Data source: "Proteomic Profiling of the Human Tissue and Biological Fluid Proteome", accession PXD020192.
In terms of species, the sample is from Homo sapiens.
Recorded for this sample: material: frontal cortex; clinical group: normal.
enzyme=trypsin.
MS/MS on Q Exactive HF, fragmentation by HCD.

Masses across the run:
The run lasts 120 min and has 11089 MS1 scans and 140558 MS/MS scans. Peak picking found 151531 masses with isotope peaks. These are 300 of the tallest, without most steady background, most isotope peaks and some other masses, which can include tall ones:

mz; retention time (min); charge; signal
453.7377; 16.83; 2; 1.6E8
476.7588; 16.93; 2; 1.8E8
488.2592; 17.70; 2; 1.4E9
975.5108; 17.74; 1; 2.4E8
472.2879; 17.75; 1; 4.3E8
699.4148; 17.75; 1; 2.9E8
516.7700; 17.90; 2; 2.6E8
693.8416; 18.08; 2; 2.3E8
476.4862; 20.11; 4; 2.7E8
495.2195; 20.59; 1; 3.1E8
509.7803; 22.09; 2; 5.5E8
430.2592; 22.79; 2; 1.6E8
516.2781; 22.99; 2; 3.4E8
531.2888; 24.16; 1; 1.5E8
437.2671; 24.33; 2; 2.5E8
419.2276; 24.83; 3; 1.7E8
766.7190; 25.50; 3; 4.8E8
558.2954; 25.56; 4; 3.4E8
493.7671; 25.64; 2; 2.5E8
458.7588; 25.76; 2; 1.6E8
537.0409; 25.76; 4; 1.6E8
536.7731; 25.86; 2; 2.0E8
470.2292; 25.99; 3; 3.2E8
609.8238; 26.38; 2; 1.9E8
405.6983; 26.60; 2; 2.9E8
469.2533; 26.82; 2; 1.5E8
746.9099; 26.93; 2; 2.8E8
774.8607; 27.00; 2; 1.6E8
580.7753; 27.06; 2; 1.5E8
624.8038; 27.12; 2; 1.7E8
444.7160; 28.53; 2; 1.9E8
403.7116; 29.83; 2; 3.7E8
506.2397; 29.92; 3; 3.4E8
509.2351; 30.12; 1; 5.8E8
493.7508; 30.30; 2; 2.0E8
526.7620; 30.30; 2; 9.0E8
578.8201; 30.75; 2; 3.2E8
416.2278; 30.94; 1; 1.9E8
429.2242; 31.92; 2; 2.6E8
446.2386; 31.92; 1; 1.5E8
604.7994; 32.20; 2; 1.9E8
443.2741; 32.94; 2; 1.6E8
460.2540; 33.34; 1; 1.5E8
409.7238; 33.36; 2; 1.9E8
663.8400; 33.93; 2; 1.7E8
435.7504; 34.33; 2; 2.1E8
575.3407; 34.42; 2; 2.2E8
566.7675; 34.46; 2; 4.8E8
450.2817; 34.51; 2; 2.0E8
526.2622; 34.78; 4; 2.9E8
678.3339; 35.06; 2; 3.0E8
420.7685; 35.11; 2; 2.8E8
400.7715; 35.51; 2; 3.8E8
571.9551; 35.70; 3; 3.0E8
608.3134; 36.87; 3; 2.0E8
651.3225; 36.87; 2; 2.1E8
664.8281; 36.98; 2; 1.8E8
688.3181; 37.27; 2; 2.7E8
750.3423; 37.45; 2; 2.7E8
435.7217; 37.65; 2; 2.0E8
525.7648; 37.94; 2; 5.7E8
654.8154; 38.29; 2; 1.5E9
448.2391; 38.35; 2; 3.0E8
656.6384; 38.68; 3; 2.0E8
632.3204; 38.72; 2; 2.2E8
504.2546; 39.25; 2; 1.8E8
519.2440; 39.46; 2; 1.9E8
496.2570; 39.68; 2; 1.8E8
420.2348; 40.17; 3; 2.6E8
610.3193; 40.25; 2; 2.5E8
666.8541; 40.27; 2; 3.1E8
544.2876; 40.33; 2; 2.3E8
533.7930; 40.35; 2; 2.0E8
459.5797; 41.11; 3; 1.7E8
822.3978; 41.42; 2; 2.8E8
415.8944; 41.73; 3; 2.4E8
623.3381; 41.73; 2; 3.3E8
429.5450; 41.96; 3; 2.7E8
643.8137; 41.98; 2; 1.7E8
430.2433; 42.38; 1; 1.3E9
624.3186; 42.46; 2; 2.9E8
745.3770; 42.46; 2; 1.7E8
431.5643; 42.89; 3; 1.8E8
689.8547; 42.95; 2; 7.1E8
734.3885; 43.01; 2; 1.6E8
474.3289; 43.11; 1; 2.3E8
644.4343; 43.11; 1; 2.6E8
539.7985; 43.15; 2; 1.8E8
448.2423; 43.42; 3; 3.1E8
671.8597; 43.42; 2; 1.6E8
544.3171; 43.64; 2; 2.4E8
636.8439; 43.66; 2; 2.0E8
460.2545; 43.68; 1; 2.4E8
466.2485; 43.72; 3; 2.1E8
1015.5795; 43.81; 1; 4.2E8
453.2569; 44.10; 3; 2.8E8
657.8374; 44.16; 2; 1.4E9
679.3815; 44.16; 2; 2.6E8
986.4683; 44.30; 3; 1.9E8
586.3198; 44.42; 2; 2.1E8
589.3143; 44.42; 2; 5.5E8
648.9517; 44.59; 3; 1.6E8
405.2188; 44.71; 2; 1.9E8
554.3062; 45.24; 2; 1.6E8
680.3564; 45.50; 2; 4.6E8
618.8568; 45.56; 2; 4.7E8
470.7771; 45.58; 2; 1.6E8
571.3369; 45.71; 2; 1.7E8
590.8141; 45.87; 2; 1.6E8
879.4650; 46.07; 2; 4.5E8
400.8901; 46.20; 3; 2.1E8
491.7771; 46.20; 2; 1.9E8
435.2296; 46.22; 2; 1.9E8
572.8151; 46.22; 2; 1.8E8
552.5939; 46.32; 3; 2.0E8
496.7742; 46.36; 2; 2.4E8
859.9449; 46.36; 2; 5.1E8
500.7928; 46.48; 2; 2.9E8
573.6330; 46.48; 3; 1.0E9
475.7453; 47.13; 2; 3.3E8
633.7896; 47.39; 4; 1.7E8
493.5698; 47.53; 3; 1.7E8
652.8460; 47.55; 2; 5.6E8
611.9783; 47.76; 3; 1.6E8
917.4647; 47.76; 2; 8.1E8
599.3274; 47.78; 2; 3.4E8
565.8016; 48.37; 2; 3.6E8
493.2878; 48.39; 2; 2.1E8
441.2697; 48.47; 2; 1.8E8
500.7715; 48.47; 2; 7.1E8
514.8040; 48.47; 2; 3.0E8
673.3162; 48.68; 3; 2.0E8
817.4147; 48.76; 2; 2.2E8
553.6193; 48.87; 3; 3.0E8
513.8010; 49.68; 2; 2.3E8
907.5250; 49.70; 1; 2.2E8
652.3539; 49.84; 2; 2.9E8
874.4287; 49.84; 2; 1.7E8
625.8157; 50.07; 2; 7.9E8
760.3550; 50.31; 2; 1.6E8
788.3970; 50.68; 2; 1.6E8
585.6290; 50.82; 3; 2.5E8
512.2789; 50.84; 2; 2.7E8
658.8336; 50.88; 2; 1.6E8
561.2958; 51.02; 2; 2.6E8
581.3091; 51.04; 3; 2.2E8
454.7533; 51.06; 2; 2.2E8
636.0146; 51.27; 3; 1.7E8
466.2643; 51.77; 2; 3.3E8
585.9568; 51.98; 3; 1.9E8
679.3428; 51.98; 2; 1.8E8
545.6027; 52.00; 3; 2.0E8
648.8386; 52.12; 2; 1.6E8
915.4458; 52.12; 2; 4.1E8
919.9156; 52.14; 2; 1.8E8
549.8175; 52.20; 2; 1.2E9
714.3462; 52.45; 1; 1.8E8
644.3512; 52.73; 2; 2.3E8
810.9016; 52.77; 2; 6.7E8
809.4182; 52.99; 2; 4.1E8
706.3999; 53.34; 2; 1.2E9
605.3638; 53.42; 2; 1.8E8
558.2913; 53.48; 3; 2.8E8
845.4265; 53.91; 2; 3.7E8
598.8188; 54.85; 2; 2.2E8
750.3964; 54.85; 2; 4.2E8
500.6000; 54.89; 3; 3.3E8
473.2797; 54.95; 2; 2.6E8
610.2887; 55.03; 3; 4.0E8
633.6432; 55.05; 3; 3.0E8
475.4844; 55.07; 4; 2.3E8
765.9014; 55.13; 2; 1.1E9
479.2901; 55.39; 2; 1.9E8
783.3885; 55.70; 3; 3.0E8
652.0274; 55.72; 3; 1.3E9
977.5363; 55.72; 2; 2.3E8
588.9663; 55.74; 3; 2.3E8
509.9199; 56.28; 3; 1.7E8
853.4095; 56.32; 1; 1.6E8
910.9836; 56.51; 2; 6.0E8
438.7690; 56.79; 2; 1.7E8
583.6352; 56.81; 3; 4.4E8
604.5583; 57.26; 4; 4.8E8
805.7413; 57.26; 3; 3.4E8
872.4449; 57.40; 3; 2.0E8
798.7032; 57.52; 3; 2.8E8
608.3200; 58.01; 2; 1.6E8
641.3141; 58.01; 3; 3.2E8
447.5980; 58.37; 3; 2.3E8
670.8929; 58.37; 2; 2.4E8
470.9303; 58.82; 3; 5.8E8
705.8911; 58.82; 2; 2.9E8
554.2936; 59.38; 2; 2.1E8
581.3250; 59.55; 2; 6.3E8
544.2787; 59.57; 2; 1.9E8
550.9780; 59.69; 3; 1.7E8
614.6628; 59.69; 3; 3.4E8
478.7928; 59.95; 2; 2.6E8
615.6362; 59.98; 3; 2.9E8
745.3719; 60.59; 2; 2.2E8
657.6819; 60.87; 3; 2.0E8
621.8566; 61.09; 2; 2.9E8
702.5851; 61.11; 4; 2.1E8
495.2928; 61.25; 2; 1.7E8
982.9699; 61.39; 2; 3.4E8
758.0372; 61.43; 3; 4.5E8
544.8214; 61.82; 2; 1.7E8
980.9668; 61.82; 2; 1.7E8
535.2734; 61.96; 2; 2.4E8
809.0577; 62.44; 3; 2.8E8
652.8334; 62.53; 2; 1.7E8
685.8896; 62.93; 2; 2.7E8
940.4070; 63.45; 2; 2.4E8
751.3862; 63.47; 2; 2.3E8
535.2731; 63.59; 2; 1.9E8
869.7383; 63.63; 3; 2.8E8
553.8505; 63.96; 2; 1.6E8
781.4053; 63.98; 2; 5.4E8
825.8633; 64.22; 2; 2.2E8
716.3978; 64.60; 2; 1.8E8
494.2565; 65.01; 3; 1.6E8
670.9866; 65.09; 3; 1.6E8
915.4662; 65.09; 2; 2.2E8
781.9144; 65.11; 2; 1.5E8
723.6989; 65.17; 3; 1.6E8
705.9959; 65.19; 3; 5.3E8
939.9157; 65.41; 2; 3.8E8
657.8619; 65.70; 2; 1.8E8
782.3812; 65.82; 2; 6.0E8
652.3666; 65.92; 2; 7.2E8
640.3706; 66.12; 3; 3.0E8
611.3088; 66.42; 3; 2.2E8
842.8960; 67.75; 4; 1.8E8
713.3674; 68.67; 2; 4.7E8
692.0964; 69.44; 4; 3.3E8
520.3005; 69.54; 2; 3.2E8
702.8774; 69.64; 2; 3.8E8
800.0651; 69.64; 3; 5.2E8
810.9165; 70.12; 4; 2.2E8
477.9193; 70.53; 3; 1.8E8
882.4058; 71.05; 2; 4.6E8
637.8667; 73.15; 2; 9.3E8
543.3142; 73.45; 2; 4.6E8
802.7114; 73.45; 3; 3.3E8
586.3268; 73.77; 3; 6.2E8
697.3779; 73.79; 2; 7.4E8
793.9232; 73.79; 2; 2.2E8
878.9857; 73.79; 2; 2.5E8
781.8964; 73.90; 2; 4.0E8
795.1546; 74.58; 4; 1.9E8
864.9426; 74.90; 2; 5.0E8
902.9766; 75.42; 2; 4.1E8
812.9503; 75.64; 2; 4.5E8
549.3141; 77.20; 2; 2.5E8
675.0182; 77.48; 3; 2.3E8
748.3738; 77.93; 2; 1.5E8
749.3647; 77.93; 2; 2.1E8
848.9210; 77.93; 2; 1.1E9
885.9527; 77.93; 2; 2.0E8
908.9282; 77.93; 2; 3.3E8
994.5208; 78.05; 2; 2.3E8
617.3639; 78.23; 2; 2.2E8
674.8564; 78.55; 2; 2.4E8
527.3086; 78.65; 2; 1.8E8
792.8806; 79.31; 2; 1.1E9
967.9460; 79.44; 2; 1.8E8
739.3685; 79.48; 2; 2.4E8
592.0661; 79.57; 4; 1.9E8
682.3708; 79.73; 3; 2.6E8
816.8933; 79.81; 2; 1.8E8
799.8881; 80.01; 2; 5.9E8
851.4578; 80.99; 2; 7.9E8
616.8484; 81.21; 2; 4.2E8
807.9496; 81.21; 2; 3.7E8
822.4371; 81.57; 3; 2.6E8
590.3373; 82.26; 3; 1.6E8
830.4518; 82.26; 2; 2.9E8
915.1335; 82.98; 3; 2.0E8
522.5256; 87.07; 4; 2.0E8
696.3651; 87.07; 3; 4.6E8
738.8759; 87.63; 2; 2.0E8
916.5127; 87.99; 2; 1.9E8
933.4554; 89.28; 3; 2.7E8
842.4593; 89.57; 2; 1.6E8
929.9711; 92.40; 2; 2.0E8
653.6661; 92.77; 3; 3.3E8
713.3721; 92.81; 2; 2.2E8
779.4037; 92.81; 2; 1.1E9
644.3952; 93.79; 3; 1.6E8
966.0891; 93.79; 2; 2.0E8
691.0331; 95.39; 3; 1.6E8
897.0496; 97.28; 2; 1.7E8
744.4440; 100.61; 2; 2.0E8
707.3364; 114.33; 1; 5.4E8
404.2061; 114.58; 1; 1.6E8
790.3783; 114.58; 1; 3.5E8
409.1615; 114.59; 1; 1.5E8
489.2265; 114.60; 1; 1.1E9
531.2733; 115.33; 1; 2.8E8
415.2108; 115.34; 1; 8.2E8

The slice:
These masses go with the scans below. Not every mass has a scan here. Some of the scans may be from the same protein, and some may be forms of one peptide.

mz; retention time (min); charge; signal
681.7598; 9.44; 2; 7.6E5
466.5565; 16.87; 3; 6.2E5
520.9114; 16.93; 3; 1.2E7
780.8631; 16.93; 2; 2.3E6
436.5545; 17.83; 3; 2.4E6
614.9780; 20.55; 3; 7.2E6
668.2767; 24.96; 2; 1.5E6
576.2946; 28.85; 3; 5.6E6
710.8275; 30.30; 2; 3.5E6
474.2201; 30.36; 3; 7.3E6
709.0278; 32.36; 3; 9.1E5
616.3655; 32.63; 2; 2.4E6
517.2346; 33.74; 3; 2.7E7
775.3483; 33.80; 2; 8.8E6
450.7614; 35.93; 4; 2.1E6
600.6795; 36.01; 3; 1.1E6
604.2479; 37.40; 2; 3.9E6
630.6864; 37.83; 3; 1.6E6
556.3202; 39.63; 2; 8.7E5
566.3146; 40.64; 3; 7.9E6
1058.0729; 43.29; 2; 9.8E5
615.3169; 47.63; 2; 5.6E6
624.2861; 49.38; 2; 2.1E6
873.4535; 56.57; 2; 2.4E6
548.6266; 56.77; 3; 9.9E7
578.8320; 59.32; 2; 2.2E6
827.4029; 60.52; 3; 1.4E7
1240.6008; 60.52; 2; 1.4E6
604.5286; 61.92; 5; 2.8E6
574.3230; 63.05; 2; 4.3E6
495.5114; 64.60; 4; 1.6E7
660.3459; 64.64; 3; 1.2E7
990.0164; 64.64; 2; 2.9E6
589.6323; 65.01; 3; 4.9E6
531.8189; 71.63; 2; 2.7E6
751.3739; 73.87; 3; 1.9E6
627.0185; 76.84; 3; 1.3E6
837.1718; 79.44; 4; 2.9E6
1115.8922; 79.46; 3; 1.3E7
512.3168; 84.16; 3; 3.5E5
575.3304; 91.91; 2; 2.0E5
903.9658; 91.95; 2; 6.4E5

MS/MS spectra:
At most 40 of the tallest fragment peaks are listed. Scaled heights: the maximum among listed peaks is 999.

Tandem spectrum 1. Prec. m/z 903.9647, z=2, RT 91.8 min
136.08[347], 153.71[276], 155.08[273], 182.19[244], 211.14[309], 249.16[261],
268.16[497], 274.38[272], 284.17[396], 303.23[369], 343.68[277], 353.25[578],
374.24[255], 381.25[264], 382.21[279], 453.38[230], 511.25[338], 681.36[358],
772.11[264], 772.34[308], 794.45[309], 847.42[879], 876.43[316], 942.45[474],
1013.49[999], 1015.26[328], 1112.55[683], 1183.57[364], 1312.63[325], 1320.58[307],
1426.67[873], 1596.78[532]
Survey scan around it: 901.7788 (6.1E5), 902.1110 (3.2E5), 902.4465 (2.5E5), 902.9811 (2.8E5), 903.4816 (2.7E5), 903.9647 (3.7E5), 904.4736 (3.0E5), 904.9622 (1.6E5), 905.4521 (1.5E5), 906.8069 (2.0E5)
Ions assigned: 1013.49 y9 | 847.42 y16^2 | 1426.67 y13 | 1112.55 y10 | 353.25 a4 | 1596.78 y15 | 268.16 b3 | 942.45 y8 | 284.17 y2 | 511.25 int. PGINE | 1312.63 y12 | 211.14 b2 | 772.34 y6 | 382.21 int. PGIN | 155.08 int. PG | 381.25 b4
Assignment: IPGINEAVAAVTEEEHK
Confidence in the match: 0.99
Competing matches: -
From: Cytosolic non-specific dipeptidase (CNDP2, Q96KP4)

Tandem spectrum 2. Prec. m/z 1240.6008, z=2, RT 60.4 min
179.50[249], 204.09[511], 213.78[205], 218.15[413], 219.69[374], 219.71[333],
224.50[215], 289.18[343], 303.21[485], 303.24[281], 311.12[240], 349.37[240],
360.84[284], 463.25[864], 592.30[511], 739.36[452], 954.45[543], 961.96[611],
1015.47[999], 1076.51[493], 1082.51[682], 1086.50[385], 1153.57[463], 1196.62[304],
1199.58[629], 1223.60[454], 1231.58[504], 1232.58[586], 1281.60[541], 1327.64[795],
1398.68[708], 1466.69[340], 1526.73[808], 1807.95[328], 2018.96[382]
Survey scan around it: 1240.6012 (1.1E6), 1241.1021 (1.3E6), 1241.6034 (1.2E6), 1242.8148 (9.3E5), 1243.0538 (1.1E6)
Ions assigned: 1015.47 b9 | 463.25 y5 | 1526.73 b15 | 1327.64 b12 | 1398.68 b13 | 1082.51 y11 | 1199.58 b11 | 961.96 y19^2 | 954.45 y9 | 1281.60 y13 | 592.30 y6 | 1231.58 precursor-H2O^2 | 739.36 y7 | 218.15 y2 | 1086.50 b10 | 289.18 y3
Assignment: LSELDDRADALQAGASQFESSAAK
Confidence in the match: 0.99
Competing matches: -
From: Vesicle-associated membrane protein 1 (VAMP1, P23763)

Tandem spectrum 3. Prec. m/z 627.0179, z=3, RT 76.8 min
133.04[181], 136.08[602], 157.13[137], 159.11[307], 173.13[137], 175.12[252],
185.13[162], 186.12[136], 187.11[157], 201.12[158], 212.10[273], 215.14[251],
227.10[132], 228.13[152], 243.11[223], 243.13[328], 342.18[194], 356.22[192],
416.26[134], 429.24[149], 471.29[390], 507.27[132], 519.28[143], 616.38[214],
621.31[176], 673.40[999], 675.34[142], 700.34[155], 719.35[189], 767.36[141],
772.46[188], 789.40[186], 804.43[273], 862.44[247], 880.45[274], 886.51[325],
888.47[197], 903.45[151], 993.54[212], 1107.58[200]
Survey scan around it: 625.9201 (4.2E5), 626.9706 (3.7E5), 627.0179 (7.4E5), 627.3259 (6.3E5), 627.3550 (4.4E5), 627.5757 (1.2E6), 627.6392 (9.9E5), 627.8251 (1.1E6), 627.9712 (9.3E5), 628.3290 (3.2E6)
Ions assigned: 673.40 y6 | 886.51 y8 | 880.45 b9 | 175.12 y1 | 862.44 b9-H2O | 616.38 y5 | 993.54 b10 | 1107.58 b11 | 772.46 y7 | 185.13 b2 | 767.36 b8 | 157.13 a2 | 416.26 y3
Assignment: ALVSHN[+0.9840]GSLINVGSLLQR
Confidence in the match: 0.90
Competing matches: -
From: Cell cycle and apoptosis regulator protein 2 (CCAR2, Q8N163)

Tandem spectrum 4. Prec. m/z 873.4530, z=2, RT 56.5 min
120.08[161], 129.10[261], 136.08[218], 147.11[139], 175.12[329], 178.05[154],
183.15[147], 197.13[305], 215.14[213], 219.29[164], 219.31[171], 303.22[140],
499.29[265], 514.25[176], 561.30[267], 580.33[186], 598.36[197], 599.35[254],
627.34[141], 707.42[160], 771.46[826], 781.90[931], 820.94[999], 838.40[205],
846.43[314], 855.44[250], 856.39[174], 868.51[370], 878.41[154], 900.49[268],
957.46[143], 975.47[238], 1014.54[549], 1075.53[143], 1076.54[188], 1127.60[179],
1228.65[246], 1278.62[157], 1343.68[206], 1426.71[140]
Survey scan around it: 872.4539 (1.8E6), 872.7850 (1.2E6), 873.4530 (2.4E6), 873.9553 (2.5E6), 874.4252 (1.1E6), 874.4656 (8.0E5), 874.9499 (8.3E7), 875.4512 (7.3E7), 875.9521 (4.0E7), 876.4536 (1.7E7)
Ions assigned: 771.46 y6 | 868.51 y7 | 129.10 y1-H2O | 975.47 b8 | 120.08 imm F | 878.41 b7 | 957.46 b8-H2O | 147.11 y1
Assignment: AEC[+57.0215]LEKFPVIQHFK
Confidence in the match: 0.60
Competing matches: -
From: Serine/threonine-protein phosphatase 2A activator (PTPA, Q15257), if the peptide is right

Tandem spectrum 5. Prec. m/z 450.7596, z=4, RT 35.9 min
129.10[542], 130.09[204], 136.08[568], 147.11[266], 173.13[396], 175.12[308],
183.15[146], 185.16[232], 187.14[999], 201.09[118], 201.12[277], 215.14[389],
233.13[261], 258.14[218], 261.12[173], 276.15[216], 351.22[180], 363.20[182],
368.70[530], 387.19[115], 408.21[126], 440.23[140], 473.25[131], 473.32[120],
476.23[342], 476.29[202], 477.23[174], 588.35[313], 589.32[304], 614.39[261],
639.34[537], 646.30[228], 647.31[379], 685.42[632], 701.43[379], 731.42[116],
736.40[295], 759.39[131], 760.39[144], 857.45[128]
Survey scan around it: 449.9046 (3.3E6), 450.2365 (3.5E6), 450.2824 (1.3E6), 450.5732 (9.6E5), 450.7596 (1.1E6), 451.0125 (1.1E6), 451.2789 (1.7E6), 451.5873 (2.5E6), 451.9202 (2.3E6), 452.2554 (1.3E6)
Ions assigned: 647.31 y6 | 175.12 y1 | 185.16 a2 | 760.39 y7 | 473.25 y4 | 857.45 y8
Assignment: LVQRPVIHPLSSPSNR
Confidence in the match: 0.90
Competing matches: -
From: Cytosolic arginine sensor for mTORC1 subunit 2 (CASTOR2, A6NHX0)

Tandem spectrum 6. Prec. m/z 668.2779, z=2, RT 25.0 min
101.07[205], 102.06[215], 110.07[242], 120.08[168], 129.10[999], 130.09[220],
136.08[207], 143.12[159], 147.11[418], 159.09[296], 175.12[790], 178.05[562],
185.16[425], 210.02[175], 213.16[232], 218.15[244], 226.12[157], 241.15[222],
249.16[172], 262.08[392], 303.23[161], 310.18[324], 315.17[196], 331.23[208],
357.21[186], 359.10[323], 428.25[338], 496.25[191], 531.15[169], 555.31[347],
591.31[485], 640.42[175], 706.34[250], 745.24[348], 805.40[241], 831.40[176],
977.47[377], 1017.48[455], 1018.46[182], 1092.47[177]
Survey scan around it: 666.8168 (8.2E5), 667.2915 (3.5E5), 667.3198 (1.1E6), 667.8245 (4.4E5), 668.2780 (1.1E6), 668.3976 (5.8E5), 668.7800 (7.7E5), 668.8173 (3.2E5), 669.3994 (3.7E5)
Ions assigned: 175.12 y1 | 591.31 y5 | 262.08 b2 | 977.47 y9 | 745.24 b7 | 359.10 b3 | 706.34 y6 | 805.40 y7 | 531.15 b5
Assignment: M[+15.9949]NN[-17.0265]GDVDLTSDR
Confidence in the match: 0.75
Competing matches: -
From: Contactin-1 (CNTN1, Q12860), if the peptide is right

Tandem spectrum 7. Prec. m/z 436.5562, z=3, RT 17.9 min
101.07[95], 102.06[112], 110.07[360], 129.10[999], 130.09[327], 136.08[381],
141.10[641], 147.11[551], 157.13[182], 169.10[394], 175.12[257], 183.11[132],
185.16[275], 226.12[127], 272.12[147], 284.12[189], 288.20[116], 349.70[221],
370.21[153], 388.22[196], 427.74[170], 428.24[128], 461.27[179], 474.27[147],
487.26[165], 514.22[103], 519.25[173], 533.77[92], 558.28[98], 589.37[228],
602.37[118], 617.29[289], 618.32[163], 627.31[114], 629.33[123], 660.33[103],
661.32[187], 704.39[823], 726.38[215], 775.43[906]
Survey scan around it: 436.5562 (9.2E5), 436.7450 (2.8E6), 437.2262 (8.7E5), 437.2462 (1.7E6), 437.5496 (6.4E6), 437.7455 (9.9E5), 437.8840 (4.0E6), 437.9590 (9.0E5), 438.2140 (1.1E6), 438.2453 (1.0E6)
Ions assigned: 136.08 imm Y | 110.07 imm H | 175.12 y1 | 487.26 y8^2 | 370.21 y6^2 | 474.27 y4 | 602.37 y5 | 288.20 y2 | 102.06 imm E
Assignment: NGYAYHKGELR
Confidence in the match: 0.99
Competing matches: -
From: Contactin-1 (CNTN1, Q12860)

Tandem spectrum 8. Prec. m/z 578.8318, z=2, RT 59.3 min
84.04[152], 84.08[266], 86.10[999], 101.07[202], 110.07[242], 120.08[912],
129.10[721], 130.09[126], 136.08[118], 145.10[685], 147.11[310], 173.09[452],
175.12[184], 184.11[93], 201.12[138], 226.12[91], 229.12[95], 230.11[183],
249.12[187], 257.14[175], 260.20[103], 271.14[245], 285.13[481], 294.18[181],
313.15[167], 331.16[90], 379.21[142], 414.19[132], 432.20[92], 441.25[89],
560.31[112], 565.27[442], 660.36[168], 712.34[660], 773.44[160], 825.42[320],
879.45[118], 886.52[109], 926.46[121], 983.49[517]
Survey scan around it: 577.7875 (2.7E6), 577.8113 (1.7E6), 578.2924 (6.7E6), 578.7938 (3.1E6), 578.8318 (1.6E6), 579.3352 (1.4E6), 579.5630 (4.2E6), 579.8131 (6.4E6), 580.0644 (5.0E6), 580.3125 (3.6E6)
Ions assigned: 86.10 imm L/I | 129.10 a1 | 147.11 y1 | 84.08 imm K-NH3 | 271.14 b2 | 660.36 y6 | 773.44 y7 | 84.04 imm E-H2O | 130.09 y1-NH3 | 886.52 y8
Assignment: [+57.0215]-VNILGEVVEK
Confidence in the match: 0.40
Competing matches: -
From: Beta-adducin (ADD2, P35612), if the peptide is right

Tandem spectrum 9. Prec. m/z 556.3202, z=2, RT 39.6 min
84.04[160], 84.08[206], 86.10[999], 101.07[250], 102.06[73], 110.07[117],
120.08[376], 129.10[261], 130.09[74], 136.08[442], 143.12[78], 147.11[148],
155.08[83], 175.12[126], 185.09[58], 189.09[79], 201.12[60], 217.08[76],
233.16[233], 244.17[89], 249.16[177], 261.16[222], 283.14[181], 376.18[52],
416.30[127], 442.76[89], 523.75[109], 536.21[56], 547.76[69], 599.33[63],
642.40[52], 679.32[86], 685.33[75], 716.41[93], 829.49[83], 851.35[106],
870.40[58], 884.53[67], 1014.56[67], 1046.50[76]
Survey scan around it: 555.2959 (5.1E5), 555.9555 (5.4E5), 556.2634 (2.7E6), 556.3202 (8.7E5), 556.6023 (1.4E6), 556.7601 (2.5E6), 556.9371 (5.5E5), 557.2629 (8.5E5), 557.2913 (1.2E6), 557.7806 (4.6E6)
Ions assigned: 86.10 imm L/I | 283.14 b4 | 175.12 y1 | 716.41 y6 | 155.08 b2 | 829.49 y7
Assignment: GPAGLASLRNR
Confidence in the match: 0.90
Competing matches: -
From: Dual oxidase 1 (DUOX1, Q9NRD9)

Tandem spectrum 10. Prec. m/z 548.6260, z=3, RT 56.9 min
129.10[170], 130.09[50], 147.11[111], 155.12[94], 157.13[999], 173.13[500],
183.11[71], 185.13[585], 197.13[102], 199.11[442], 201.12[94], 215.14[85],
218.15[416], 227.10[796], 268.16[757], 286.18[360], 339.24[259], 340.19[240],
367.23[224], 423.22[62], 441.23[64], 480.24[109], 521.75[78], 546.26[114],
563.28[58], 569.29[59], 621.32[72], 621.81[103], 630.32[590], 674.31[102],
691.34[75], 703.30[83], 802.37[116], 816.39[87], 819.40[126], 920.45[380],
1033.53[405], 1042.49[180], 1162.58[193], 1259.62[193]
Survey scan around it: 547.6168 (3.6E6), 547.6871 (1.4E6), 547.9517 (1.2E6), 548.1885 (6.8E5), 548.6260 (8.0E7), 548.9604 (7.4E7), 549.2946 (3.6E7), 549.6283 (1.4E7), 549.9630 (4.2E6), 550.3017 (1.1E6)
Ions assigned: 1042.49 b9 | 129.10 y1-H2O | 147.11 y1 | 130.09 y1-NH3
Assignment: [+57.0215]-AQDLSNLENTVAALK
Confidence in the match: 0.35
Competing matches: TVKEEAEKPEREAK (0.10)
More than one sequence is compatible with the scan.
From: Leucine zipper transcription factor-like protein 1 (LZTFL1, Q9NQ48), if the peptide is right

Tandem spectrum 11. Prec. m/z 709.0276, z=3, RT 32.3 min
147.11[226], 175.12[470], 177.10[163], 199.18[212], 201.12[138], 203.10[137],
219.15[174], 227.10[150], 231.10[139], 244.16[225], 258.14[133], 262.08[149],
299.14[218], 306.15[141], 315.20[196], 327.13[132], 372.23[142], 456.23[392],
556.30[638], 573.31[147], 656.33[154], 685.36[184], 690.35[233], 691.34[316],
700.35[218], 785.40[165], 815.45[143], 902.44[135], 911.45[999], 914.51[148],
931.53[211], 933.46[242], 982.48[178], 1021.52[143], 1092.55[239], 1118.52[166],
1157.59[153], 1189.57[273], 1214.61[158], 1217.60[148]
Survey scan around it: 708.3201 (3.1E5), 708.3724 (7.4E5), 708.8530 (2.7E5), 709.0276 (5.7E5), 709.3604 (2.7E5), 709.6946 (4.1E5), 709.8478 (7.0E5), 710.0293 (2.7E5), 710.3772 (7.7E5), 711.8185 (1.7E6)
Ions assigned: 911.45 y9 | 556.30 y6 | 456.23 y9^2 | 147.11 y1 | 315.20 y3 | 685.36 y7 | 982.48 y10 | 785.40 b7 | 1214.61 b11 | 656.33 b12^2 | 227.10 int. PE | 231.10 int. ET | 201.12 y2-NH3 | 203.10 int. ET-CO | 258.14 int. EK
Assignment: KLELDGEKETAPEEPGSPAK
Confidence in the match: 0.90
Competing matches: -
From: Beta-adducin (ADD2, P35612)

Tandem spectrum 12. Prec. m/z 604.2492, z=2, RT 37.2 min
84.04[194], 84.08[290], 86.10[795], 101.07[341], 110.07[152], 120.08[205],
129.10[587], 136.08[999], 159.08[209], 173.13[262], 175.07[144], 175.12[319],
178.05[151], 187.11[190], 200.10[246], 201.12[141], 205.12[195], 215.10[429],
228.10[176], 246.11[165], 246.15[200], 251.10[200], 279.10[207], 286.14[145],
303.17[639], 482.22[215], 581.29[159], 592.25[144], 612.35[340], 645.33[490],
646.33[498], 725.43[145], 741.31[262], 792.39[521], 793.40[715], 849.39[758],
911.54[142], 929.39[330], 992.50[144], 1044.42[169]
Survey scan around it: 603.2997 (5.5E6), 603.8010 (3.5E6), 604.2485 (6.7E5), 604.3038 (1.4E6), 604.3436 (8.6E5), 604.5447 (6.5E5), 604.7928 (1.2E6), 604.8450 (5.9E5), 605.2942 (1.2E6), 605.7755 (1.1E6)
Ions assigned: 136.08 imm Y | 929.39 y7 | 175.12 y1 | 741.31 y5 | 482.22 y3 | 279.10 b2 | 120.08 imm F | 251.10 a2 | 1044.42 y8 | 581.29 y4
Assignment: YDSTC[+57.0215]VFC[+57.0215]R
Confidence in the match: 0.99
Competing matches: -
From: Adenosine 5'-monophosphoramidase HINT3 (HINT3, Q9NQE9)

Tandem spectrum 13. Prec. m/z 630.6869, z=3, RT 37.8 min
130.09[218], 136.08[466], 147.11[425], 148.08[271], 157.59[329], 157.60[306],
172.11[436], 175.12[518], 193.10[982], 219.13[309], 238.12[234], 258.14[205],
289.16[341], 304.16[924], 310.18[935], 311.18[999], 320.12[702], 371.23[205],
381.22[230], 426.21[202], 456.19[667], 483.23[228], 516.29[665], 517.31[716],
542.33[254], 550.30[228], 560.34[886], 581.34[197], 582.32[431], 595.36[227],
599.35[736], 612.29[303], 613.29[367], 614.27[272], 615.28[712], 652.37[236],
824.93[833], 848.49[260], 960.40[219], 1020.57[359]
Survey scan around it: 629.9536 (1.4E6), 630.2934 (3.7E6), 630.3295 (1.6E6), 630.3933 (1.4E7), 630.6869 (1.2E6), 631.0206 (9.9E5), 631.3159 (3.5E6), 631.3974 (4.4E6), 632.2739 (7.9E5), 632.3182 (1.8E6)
Ions assigned: 824.93 y15^2 | 147.11 y1 | 550.30 y15^3 | 130.09 y1-NH3 | 258.14 y2-H2O
Assignment: LKPGVVHVIDVDRGEEK
Confidence in the match: 0.55
Competing matches: -
From: Aquaporin-4 (AQP4, P55087), if the peptide is right

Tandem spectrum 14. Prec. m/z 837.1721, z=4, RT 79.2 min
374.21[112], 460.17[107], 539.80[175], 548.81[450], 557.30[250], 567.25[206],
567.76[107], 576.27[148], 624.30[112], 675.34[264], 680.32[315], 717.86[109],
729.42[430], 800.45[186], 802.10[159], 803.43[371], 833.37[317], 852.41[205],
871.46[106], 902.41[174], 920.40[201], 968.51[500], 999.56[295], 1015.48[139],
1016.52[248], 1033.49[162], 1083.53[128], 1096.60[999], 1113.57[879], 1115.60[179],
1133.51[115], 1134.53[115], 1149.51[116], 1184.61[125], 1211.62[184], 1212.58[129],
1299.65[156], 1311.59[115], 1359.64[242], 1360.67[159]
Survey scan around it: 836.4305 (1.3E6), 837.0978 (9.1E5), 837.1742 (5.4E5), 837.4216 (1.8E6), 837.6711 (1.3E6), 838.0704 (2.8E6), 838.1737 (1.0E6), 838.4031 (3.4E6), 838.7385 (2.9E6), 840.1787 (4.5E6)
Ions assigned: 1113.57 y11 | 729.42 y7 | 557.30 y11^2 | 1016.52 y10 | 567.25 b11-H2O^2 | 800.45 y8 | 1299.65 y13 | 576.27 b11^2 | 1184.61 y12 | 1133.51 b11-H2O | 624.30 b12-NH3^2 | 717.86 b14^2
Assignment: AFNNKGDGPYSLVAVINSAQDAPSEAPTEVGVK
Confidence in the match: 0.90
Competing matches: -
From: Contactin-1 (CNTN1, Q12860)

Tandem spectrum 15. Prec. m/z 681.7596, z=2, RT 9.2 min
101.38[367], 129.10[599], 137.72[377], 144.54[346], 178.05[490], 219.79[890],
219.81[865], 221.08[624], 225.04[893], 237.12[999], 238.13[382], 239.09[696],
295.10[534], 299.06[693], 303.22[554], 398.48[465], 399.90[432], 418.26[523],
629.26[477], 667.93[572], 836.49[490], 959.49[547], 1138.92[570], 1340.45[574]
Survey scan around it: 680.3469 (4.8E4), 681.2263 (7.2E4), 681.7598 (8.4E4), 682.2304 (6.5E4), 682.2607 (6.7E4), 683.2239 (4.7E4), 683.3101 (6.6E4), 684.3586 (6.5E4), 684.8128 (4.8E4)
Ions assigned: none
Assignment: KHEDDDDNDIM[+15.9949]
Confidence in the match: 0.60
Competing matches: -
From: Transcription initiation factor TFIID subunit 9B (TAF9B, Q9HBM6), if the peptide is right

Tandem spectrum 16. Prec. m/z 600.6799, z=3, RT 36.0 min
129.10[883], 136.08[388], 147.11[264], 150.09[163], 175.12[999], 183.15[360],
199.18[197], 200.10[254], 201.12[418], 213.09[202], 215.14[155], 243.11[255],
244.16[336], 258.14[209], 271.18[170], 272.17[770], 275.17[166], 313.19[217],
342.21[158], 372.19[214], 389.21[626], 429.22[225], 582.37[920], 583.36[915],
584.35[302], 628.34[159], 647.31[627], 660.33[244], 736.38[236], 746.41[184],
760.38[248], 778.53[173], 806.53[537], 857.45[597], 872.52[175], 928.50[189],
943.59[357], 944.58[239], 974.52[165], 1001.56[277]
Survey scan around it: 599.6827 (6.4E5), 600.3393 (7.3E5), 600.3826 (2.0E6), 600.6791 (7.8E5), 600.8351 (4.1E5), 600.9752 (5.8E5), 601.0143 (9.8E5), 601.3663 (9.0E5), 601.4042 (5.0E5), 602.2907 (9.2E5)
The same neutral mass as scan 5, in a different charge state and at about the same time. The peaks in common include scan 5's y1, y6, y7 and y8.
Ions assigned: 175.12 y1 | 647.31 y6 | 857.45 y8 | 806.53 b7 | 943.59 b8 | 760.38 y7 | 429.22 y8^2 | 372.19 y7-NH3^2 | 778.53 a7
Assignment: LVQRPVIHPLSSPSNR
Confidence in the match: 0.90
Competing matches: -
From: Cytosolic arginine sensor for mTORC1 subunit 2 (CASTOR2, A6NHX0)

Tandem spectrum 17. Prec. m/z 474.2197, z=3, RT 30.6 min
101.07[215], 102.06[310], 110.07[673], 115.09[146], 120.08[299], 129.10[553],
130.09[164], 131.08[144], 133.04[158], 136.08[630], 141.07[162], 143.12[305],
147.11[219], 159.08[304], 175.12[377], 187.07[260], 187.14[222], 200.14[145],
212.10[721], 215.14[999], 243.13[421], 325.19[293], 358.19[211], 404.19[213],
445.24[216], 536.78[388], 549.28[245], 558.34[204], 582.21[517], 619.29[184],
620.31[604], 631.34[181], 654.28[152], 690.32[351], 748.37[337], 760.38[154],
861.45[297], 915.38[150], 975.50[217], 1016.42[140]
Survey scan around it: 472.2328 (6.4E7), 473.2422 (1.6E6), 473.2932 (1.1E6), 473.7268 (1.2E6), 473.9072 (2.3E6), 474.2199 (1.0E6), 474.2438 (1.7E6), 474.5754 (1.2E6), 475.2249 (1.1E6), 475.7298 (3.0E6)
Ions assigned: 110.07 imm H | 136.08 imm Y | 582.21 y4 | 175.12 y1 | 133.04 imm C(cam) | 654.28 y11^2 | 915.38 y7 | 1016.42 y8
Assignment: LPGHTGYLSC[+57.0215]C[+57.0215]R
Confidence in the match: 0.90
Competing matches: -
From: Guanine nucleotide-binding protein G(I)/G(S)/G(T) subunit beta-2 (GNB2, P62879) (or a close relative)

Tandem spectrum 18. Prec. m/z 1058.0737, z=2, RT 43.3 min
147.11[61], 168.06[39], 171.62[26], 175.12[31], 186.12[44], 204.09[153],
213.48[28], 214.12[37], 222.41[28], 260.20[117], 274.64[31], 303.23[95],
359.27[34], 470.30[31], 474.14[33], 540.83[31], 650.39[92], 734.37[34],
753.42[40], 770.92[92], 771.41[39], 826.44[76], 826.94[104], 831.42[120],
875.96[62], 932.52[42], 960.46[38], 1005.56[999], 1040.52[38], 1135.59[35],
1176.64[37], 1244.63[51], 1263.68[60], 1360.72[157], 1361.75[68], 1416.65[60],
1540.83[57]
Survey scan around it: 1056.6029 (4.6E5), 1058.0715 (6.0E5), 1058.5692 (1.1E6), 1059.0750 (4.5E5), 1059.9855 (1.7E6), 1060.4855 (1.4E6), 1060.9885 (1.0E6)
Ions assigned: 1360.72 y14 | 260.20 y2 | 147.11 y1 | 1263.68 y13 | 186.12 b1 | 771.41 b14^2 | 1176.64 y12 | 359.27 y3 | 470.30 y5-NH3
Assignment: [+57.0215]-KVLEPMPSTAEISTSGAVLK
Confidence in the match: 0.20
Competing matches: KVLEPM[+57.0215]PSTAEISTSGAVLK (0.10)
Localization is not certain.
From: Contactin-1 (CNTN1, Q12860), if the peptide is right

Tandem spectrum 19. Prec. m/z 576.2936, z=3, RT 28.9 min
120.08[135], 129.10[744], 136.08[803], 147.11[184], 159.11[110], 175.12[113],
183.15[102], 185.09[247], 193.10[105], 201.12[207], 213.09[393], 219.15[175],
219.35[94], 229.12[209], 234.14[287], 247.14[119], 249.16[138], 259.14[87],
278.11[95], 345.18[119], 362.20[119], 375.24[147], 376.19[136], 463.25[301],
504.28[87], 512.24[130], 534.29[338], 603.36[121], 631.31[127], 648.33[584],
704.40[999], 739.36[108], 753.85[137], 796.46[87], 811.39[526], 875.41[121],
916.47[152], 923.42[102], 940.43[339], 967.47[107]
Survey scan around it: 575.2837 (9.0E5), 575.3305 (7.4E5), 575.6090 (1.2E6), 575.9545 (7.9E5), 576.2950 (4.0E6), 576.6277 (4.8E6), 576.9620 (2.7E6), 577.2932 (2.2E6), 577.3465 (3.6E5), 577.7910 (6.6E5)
Ions assigned: none
Assignment: unassigned

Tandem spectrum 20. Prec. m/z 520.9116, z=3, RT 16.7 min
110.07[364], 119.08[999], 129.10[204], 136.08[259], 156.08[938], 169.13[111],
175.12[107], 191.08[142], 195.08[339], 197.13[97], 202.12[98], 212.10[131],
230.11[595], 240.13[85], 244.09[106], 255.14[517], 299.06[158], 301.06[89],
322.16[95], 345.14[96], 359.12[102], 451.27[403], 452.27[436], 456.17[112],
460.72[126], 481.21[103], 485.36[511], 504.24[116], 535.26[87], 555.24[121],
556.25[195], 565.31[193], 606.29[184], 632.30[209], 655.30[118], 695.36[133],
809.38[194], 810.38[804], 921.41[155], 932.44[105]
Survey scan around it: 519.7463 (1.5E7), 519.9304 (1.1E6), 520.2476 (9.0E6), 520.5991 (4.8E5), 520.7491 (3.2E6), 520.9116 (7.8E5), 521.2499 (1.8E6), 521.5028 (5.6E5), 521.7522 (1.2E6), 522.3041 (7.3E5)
Ions assigned: 110.07 imm H | 136.08 imm Y | 606.29 y11^2 | 175.12 y1 | 932.44 y8 | 322.16 a2 | 535.26 y9^2
Assignment: YWAAHDKEEAANR
Confidence in the match: 0.90
Competing matches: -
From: Contactin-1 (CNTN1, Q12860)

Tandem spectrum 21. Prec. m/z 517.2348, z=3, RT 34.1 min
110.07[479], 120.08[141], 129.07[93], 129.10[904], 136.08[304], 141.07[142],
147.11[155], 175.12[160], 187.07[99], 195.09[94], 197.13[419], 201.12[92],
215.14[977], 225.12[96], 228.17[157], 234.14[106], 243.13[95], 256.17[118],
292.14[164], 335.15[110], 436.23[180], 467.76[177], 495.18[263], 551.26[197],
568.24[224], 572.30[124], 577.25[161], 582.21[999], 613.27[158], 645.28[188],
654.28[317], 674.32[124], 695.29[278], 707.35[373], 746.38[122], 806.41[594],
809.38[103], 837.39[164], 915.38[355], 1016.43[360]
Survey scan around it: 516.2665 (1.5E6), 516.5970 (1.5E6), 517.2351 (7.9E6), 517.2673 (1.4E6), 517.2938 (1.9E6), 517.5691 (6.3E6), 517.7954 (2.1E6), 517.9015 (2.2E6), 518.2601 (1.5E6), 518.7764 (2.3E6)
Against scan 17, this peptide measures about 129.05 Da heavier. The peaks in common include scan 17's y1, y4, y7, y8 and y11^2.
Ions assigned: 582.21 y4 | 215.14 a2 | 110.07 imm H | 1016.43 y8 | 915.38 y7 | 654.28 y11^2 | 136.08 imm Y | 695.29 y5 | 495.18 y3 | 568.24 y9-H2O^2 | 645.28 y11-H2O^2 | 292.14 int. PGH | 837.39 b8-H2O | 577.25 y9^2 | 175.12 y1 | 613.27 int. PGHTGY | 674.32 b7-H2O | 335.15 y2 | 225.12 b2-H2O | 243.13 b2 | 195.09 int. GH | 201.12 int. LS
Assignment: ELPGHTGYLSC[+57.0215]C[+57.0215]R
Confidence in the match: 0.99
Competing matches: -
From: Guanine nucleotide-binding protein G(I)/G(S)/G(T) subunit beta-2 (GNB2, P62879) (or a close relative)

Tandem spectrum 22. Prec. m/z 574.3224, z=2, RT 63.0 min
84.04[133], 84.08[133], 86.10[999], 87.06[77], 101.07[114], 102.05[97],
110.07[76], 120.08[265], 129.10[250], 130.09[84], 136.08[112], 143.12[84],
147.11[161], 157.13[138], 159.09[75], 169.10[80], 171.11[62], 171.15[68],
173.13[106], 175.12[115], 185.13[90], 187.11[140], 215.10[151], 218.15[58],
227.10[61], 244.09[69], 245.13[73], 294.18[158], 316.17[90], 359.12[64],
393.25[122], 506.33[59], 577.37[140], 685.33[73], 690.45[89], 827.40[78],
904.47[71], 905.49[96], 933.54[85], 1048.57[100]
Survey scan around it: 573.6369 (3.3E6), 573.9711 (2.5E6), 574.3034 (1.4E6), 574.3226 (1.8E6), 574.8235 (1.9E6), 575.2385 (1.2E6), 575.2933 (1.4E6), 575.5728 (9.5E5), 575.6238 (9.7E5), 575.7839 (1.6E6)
Ions assigned: 86.10 imm L/I | 120.08 imm F | 129.10 y1-H2O | 147.11 y1 | 294.18 y2 | 215.10 b2 | 187.11 a2 | 577.37 y5 | 157.13 int. IA-CO | 84.08 imm K-NH3 | 84.04 imm Q-NH3 | 393.25 y3 | 101.07 imm Q | 1048.57 y9 | 185.13 int. IA | 690.45 y6 | 933.54 y8 | 130.09 y1-NH3 | 244.09 int. DQ | 359.12 int. DDQ | 506.33 y4
Assignment: VDDQIAIVFK
Confidence in the match: 0.99
Competing matches: -
From: Serine/threonine-protein phosphatase 2A activator (PTPA, Q15257)

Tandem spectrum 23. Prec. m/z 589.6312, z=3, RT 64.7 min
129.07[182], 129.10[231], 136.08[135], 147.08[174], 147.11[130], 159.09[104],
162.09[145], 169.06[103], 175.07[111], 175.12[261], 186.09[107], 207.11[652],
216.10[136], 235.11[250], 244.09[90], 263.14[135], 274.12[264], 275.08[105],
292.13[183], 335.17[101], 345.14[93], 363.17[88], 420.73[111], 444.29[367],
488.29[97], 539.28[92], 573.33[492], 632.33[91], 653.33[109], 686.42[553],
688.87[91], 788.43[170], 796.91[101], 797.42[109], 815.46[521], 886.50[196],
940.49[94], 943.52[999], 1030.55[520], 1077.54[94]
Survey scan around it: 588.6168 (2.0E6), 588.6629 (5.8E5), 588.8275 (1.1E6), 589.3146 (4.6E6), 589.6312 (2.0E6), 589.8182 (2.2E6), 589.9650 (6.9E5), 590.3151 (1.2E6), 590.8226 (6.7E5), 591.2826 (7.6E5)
Ions assigned: 129.10 y1-H2O | 147.08 a2 | 147.11 y1 | 175.07 b2 | 797.42 y13^2+i | 159.09 imm W | 796.91 y13^2 | 1077.54 y8 | 940.49 y7 | 539.28 y8^2 | 688.87 y11^2 | 632.33 y10^2 | 244.09 b3-H2O
Assignment: SSSEISVHWEHVLEK
Confidence in the match: 0.85
Competing matches: -
From: Contactin-1 (CNTN1, Q12860)

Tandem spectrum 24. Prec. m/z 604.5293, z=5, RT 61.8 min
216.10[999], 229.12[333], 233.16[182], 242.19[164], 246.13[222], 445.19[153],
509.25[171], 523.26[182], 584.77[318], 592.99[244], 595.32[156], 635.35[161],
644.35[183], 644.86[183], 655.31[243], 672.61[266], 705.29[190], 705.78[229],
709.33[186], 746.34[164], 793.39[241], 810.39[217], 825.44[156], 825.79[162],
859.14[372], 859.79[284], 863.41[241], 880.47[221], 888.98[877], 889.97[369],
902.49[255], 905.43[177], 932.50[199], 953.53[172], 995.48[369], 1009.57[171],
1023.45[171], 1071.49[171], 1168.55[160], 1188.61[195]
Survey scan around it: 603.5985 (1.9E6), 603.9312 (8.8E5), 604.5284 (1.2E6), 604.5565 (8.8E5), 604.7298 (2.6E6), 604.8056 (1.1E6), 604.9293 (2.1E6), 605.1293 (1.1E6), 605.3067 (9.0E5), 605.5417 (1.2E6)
Ions assigned: 216.10 b2 | 888.98 y16^2 | 859.14 y23^3 | 592.99 y16^3 | 880.47 y16-NH3^2 | 1188.61 y10 | 644.35 y11^2 | 1009.57 y18^2 | 635.35 y11-H2O^2 | 445.19 int. VETD
Assignment: SQVETDDLILKPGVVHVIDVDRGEEKK
Confidence in the match: 0.60
Competing matches: -
From: Aquaporin-4 (AQP4, P55087), if the peptide is right

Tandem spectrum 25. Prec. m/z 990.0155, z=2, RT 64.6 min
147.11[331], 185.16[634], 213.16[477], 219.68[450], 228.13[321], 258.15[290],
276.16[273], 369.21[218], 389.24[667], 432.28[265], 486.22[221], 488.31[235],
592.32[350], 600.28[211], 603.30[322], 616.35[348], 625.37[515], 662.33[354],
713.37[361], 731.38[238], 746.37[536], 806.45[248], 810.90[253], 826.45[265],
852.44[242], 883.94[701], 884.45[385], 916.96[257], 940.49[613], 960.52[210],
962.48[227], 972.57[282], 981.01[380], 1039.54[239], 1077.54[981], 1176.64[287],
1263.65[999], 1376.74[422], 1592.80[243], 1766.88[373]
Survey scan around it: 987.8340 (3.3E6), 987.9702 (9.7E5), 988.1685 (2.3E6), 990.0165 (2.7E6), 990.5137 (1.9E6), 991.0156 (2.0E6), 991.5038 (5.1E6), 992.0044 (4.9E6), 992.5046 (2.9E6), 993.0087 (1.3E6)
Compared with scan 23, this peptide measures about 212.14 Da heavier. The peaks in common include scan 23's y1, y7 and y8.
Ions assigned: 1263.65 y10 | 1077.54 y8 | 883.94 y15^2 | 389.24 y3 | 185.16 a2 | 940.49 y7 | 746.37 b13^2 | 625.37 y5 | 213.16 b2 | 1376.74 y11 | 981.01 precursor-H2O^2 | 1766.88 y15 | 147.11 y1 | 603.30 b6 | 258.15 y2-H2O | 1176.64 y9 | 276.16 y2 | 916.96 b16^2 | 1592.80 y13 | 852.44 b15^2 | 1039.54 b10 | 488.31 y4 | 369.21 b4-H2O
Assignment: VLSSSEISVHWEHVLEK
Confidence in the match: 0.99
Competing matches: -
From: Contactin-1 (CNTN1, Q12860)

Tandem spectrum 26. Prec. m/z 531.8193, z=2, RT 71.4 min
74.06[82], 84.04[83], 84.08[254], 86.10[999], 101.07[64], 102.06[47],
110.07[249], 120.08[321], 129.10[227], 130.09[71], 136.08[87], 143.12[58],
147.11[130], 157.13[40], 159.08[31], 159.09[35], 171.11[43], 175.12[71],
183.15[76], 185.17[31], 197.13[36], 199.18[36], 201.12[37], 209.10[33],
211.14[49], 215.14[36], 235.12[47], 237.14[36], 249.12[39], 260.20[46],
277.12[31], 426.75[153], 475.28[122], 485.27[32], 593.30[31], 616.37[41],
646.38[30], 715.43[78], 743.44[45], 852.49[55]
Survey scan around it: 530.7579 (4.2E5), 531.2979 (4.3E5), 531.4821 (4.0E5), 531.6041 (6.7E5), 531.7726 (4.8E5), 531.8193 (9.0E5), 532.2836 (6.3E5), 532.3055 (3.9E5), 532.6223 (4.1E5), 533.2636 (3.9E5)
Ions assigned: 86.10 imm L/I | 84.08 imm K-NH3 | 110.07 imm H | 129.10 y1-H2O | 426.75 y7^2 | 147.11 y1 | 475.28 y8^2 | 84.04 imm Q-NH3 | 715.43 y6 | 183.15 a2 | 130.09 y1-NH3 | 101.07 imm Q | 852.49 y7 | 211.14 b2 | 235.12 int. PH | 260.20 y2 | 616.37 y5 | 237.14 int. HV
Assignment: LPHVDIQLK
Confidence in the match: 0.99
Competing matches: -
From: Isocitrate dehydrogenase [NADP], mitochondrial (IDH2, P48735)

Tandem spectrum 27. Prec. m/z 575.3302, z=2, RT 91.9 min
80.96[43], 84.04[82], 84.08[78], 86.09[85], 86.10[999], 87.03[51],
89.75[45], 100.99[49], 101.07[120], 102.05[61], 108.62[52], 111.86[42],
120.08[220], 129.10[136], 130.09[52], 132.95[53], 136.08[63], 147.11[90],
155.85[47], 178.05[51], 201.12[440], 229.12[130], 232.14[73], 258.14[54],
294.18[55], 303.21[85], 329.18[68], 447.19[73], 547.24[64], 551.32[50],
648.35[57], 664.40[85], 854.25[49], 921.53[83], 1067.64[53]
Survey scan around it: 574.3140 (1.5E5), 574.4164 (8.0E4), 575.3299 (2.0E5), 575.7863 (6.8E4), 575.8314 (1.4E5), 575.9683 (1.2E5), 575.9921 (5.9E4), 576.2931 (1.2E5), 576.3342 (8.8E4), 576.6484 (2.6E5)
Ions assigned: 86.10 imm L/I | 201.12 a2 | 120.08 imm F | 129.10 y1-H2O | 229.12 b2 | 147.11 y1 | 664.40 y6 | 921.53 y9 | 84.08 imm K-NH3 | 294.18 y2 | 258.14 int. LSG | 130.09 y1-NH3 | 551.32 y5
Assignment: DLSGLLVSAFK
Confidence in the match: 0.99
Competing matches: -
From: Lysosomal-trafficking regulator (LYST, Q99698)

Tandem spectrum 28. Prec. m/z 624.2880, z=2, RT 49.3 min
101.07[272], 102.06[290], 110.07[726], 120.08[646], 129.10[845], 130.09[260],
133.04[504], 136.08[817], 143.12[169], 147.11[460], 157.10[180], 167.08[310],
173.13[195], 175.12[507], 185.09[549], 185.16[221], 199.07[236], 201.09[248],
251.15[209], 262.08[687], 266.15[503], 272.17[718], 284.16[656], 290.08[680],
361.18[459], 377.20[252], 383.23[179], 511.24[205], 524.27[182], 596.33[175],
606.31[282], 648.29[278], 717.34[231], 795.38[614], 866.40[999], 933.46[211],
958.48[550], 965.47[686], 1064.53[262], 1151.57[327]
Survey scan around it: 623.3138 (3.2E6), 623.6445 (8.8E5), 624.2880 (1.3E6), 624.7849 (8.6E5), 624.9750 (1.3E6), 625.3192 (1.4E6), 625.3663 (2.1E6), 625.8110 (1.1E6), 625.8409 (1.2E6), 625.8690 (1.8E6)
Ions assigned: 129.10 y1-H2O | 136.08 imm Y | 262.08 a2 | 290.08 b2 | 120.08 imm F | 958.48 y8 | 133.04 a1 | 147.11 y1 | 102.06 imm E | 130.09 y1-NH3 | 377.20 y3 | 524.27 y4
Assignment: C[+57.0215]EYGLTFTEK
Confidence in the match: 0.75
Competing matches: -
From: Non-selective voltage-gated ion channel VDAC2 (VDAC2, P45880), if the peptide is right

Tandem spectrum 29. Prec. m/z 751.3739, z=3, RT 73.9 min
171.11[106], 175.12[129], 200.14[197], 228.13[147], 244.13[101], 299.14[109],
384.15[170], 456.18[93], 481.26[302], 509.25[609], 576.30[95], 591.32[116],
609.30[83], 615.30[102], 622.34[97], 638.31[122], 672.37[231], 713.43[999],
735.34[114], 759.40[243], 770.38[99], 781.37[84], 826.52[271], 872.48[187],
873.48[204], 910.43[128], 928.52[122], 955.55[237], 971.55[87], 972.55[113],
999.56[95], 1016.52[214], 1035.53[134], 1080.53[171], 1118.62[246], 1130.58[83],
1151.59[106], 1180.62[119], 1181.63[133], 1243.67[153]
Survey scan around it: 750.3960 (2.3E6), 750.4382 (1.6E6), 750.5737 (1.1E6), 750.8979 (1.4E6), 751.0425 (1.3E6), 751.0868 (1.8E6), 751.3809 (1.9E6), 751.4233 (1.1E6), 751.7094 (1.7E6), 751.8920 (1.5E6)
Ions assigned: 200.14 y2-H2O | 1080.53 y12 | 1035.53 b8 | 910.43 y10 | 615.30 b10^2 | 609.30 y13^2
Assignment: W[+31.9898]RYPSLSLHGIEGAFSGSGAK
Confidence in the match: 0.35
Competing matches: -
From: Cytosolic non-specific dipeptidase (CNDP2, Q96KP4), if the peptide is right

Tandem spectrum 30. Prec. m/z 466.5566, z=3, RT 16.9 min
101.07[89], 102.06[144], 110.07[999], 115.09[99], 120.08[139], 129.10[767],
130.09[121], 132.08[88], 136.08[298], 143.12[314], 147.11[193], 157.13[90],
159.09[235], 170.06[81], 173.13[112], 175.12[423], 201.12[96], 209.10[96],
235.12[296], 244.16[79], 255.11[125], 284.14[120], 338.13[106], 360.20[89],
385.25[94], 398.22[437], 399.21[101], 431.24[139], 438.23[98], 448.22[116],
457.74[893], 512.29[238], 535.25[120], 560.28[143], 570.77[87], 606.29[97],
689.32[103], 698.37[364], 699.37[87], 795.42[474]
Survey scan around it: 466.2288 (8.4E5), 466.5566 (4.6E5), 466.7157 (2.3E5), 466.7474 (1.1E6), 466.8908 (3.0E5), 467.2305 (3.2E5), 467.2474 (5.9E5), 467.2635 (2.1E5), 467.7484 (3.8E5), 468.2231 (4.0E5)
Against scan 20, the neutral mass is about 163.07 Da lighter. Recurring here: scan 20's y1, y9^2 and y11^2.
Ions assigned: 110.07 imm H | 175.12 y1 | 159.09 imm W | 102.06 imm E | 560.28 y5 | 431.24 y4 | 535.25 y9^2 | 448.22 b4-H2O | 689.32 y6 | 606.29 y11^2 | 360.20 y3 | 570.77 y10^2
Assignment: WAAHDKEEAANR
Confidence in the match: 0.99
Competing matches: -
From: Contactin-1 (CNTN1, Q12860)

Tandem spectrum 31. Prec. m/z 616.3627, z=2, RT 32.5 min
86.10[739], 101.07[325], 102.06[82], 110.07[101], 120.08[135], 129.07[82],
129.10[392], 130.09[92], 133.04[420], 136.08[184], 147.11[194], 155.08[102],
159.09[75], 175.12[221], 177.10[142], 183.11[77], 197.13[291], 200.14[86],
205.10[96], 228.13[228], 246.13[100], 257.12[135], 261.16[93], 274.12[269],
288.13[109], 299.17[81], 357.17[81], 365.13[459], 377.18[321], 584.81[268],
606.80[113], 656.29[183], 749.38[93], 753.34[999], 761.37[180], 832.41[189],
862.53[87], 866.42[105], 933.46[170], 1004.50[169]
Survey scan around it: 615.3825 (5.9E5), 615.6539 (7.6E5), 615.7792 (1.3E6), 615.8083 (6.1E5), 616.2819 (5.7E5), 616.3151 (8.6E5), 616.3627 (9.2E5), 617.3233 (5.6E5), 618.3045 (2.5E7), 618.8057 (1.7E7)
Ions assigned: 86.10 imm L/I | 129.10 y1-H2O | 101.07 a2 | 147.11 y1 | 257.12 b3 | 110.07 imm H | 130.09 y1-NH3 | 862.53 y7 | 129.07 b2
Assignment: GAQILLHSHKK
Confidence in the match: 0.45
Competing matches: -
From: Cytosolic non-specific dipeptidase (CNDP2, Q96KP4), if the peptide is right

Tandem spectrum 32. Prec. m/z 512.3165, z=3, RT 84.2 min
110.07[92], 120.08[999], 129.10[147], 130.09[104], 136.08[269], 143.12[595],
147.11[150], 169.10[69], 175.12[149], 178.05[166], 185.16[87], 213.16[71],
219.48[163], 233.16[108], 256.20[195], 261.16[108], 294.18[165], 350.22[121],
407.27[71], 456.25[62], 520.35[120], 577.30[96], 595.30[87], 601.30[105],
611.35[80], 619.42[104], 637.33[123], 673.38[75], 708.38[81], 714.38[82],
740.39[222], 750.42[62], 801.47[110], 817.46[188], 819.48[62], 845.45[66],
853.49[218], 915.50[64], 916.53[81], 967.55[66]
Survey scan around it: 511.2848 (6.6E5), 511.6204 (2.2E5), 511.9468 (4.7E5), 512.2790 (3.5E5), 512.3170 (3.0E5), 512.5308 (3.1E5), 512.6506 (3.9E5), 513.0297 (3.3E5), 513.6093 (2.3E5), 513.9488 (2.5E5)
Ions assigned: 120.08 imm F | 817.46 b8 | 294.18 y2 | 147.11 y1 | 129.10 y1-H2O | 350.22 b3 | 520.35 y4 | 130.09 y1-NH3 | 619.42 y5 | 110.07 imm H | 185.16 a2 | 916.53 b9 | 213.16 b2 | 407.27 y3
Assignment: VLHPLEGAVVIIFK
Confidence in the match: 0.99
Competing matches: -
From: CD166 antigen (ALCAM, Q13740)

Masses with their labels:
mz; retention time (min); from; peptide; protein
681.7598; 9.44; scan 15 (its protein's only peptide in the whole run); KHEDDDDNDIM[+15.9949] (uncertain); TAF9B, if the peptide is right (rests on one peptide)
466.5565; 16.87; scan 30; WAAHDKEEAANR; CNTN1
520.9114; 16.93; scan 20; YWAAHDKEEAANR; CNTN1
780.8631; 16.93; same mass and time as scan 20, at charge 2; YWAAHDKEEAANR; CNTN1
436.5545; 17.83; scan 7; NGYAYHKGELR; CNTN1
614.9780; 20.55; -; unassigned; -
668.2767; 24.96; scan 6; M[+15.9949]NN[-17.0265]GDVDLTSDR (uncertain); CNTN1, if the peptide is right
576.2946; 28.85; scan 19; unassigned; -
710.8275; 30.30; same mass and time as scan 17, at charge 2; LPGHTGYLSC[+57.0215]C[+57.0215]R; GNB2 (or a close relative)
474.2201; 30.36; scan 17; LPGHTGYLSC[+57.0215]C[+57.0215]R; GNB2 (or a close relative)
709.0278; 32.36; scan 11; KLELDGEKETAPEEPGSPAK; ADD2
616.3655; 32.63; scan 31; GAQILLHSHKK (only a guess); CNDP2, if the peptide is right
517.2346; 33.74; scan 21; ELPGHTGYLSC[+57.0215]C[+57.0215]R; GNB2 (or a close relative)
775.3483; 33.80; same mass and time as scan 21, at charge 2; ELPGHTGYLSC[+57.0215]C[+57.0215]R; GNB2 (or a close relative)
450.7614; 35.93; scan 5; LVQRPVIHPLSSPSNR; CASTOR2
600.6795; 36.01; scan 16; LVQRPVIHPLSSPSNR; CASTOR2
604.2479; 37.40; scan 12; YDSTC[+57.0215]VFC[+57.0215]R; HINT3
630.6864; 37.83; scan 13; LKPGVVHVIDVDRGEEK (uncertain); AQP4, if the peptide is right
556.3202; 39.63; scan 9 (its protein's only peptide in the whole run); GPAGLASLRNR; DUOX1 (rests on one peptide)
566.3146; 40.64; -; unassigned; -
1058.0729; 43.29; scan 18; [+57.0215]-KVLEPMPSTAEISTSGAVLK (only a guess); CNTN1, if the peptide is right
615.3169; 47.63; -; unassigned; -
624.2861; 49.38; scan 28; C[+57.0215]EYGLTFTEK (uncertain); VDAC2, if the peptide is right
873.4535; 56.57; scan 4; AEC[+57.0215]LEKFPVIQHFK (uncertain); PTPA, if the peptide is right
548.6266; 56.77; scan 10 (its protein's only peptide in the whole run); [+57.0215]-AQDLSNLENTVAALK (only a guess); LZTFL1, if the peptide is right (rests on one peptide)
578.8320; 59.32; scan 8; [+57.0215]-VNILGEVVEK (only a guess); ADD2, if the peptide is right
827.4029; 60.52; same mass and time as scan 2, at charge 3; LSELDDRADALQAGASQFESSAAK; VAMP1
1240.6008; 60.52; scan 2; LSELDDRADALQAGASQFESSAAK; VAMP1
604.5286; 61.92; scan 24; SQVETDDLILKPGVVHVIDVDRGEEKK (uncertain); AQP4, if the peptide is right
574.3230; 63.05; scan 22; VDDQIAIVFK; PTPA
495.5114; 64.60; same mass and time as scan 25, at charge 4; VLSSSEISVHWEHVLEK; CNTN1
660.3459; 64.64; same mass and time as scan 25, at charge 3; VLSSSEISVHWEHVLEK; CNTN1
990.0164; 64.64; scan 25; VLSSSEISVHWEHVLEK; CNTN1
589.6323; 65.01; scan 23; SSSEISVHWEHVLEK; CNTN1
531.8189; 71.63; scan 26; LPHVDIQLK; IDH2
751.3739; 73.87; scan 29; W[+31.9898]RYPSLSLHGIEGAFSGSGAK (only a guess); CNDP2, if the peptide is right
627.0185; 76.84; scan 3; ALVSHN[+0.9840]GSLINVGSLLQR; CCAR2
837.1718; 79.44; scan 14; AFNNKGDGPYSLVAVINSAQDAPSEAPTEVGVK; CNTN1
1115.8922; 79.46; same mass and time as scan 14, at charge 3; AFNNKGDGPYSLVAVINSAQDAPSEAPTEVGVK; CNTN1
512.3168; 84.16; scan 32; VLHPLEGAVVIIFK; ALCAM
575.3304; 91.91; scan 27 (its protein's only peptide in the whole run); DLSGLLVSAFK; LYST (rests on one peptide)
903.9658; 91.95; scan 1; IPGINEAVAAVTEEEHK; CNDP2

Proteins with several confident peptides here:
- Scans 7, 14, 20, 23, 25 and 30: 6 peptides of Contactin-1 (CNTN1, Q12860). These scans cover residues 367-377, 786-835 and 844-856 of its 1018 residues. Scans 6 and 18 may belong here too.
- Scans 17 and 21: 2 peptides of Guanine nucleotide-binding protein G(I)/G(S)/G(T) subunit beta-2 (GNB2, P62879). These scans cover residues 138-150 of its 340 residues. Each could also come from a close relative.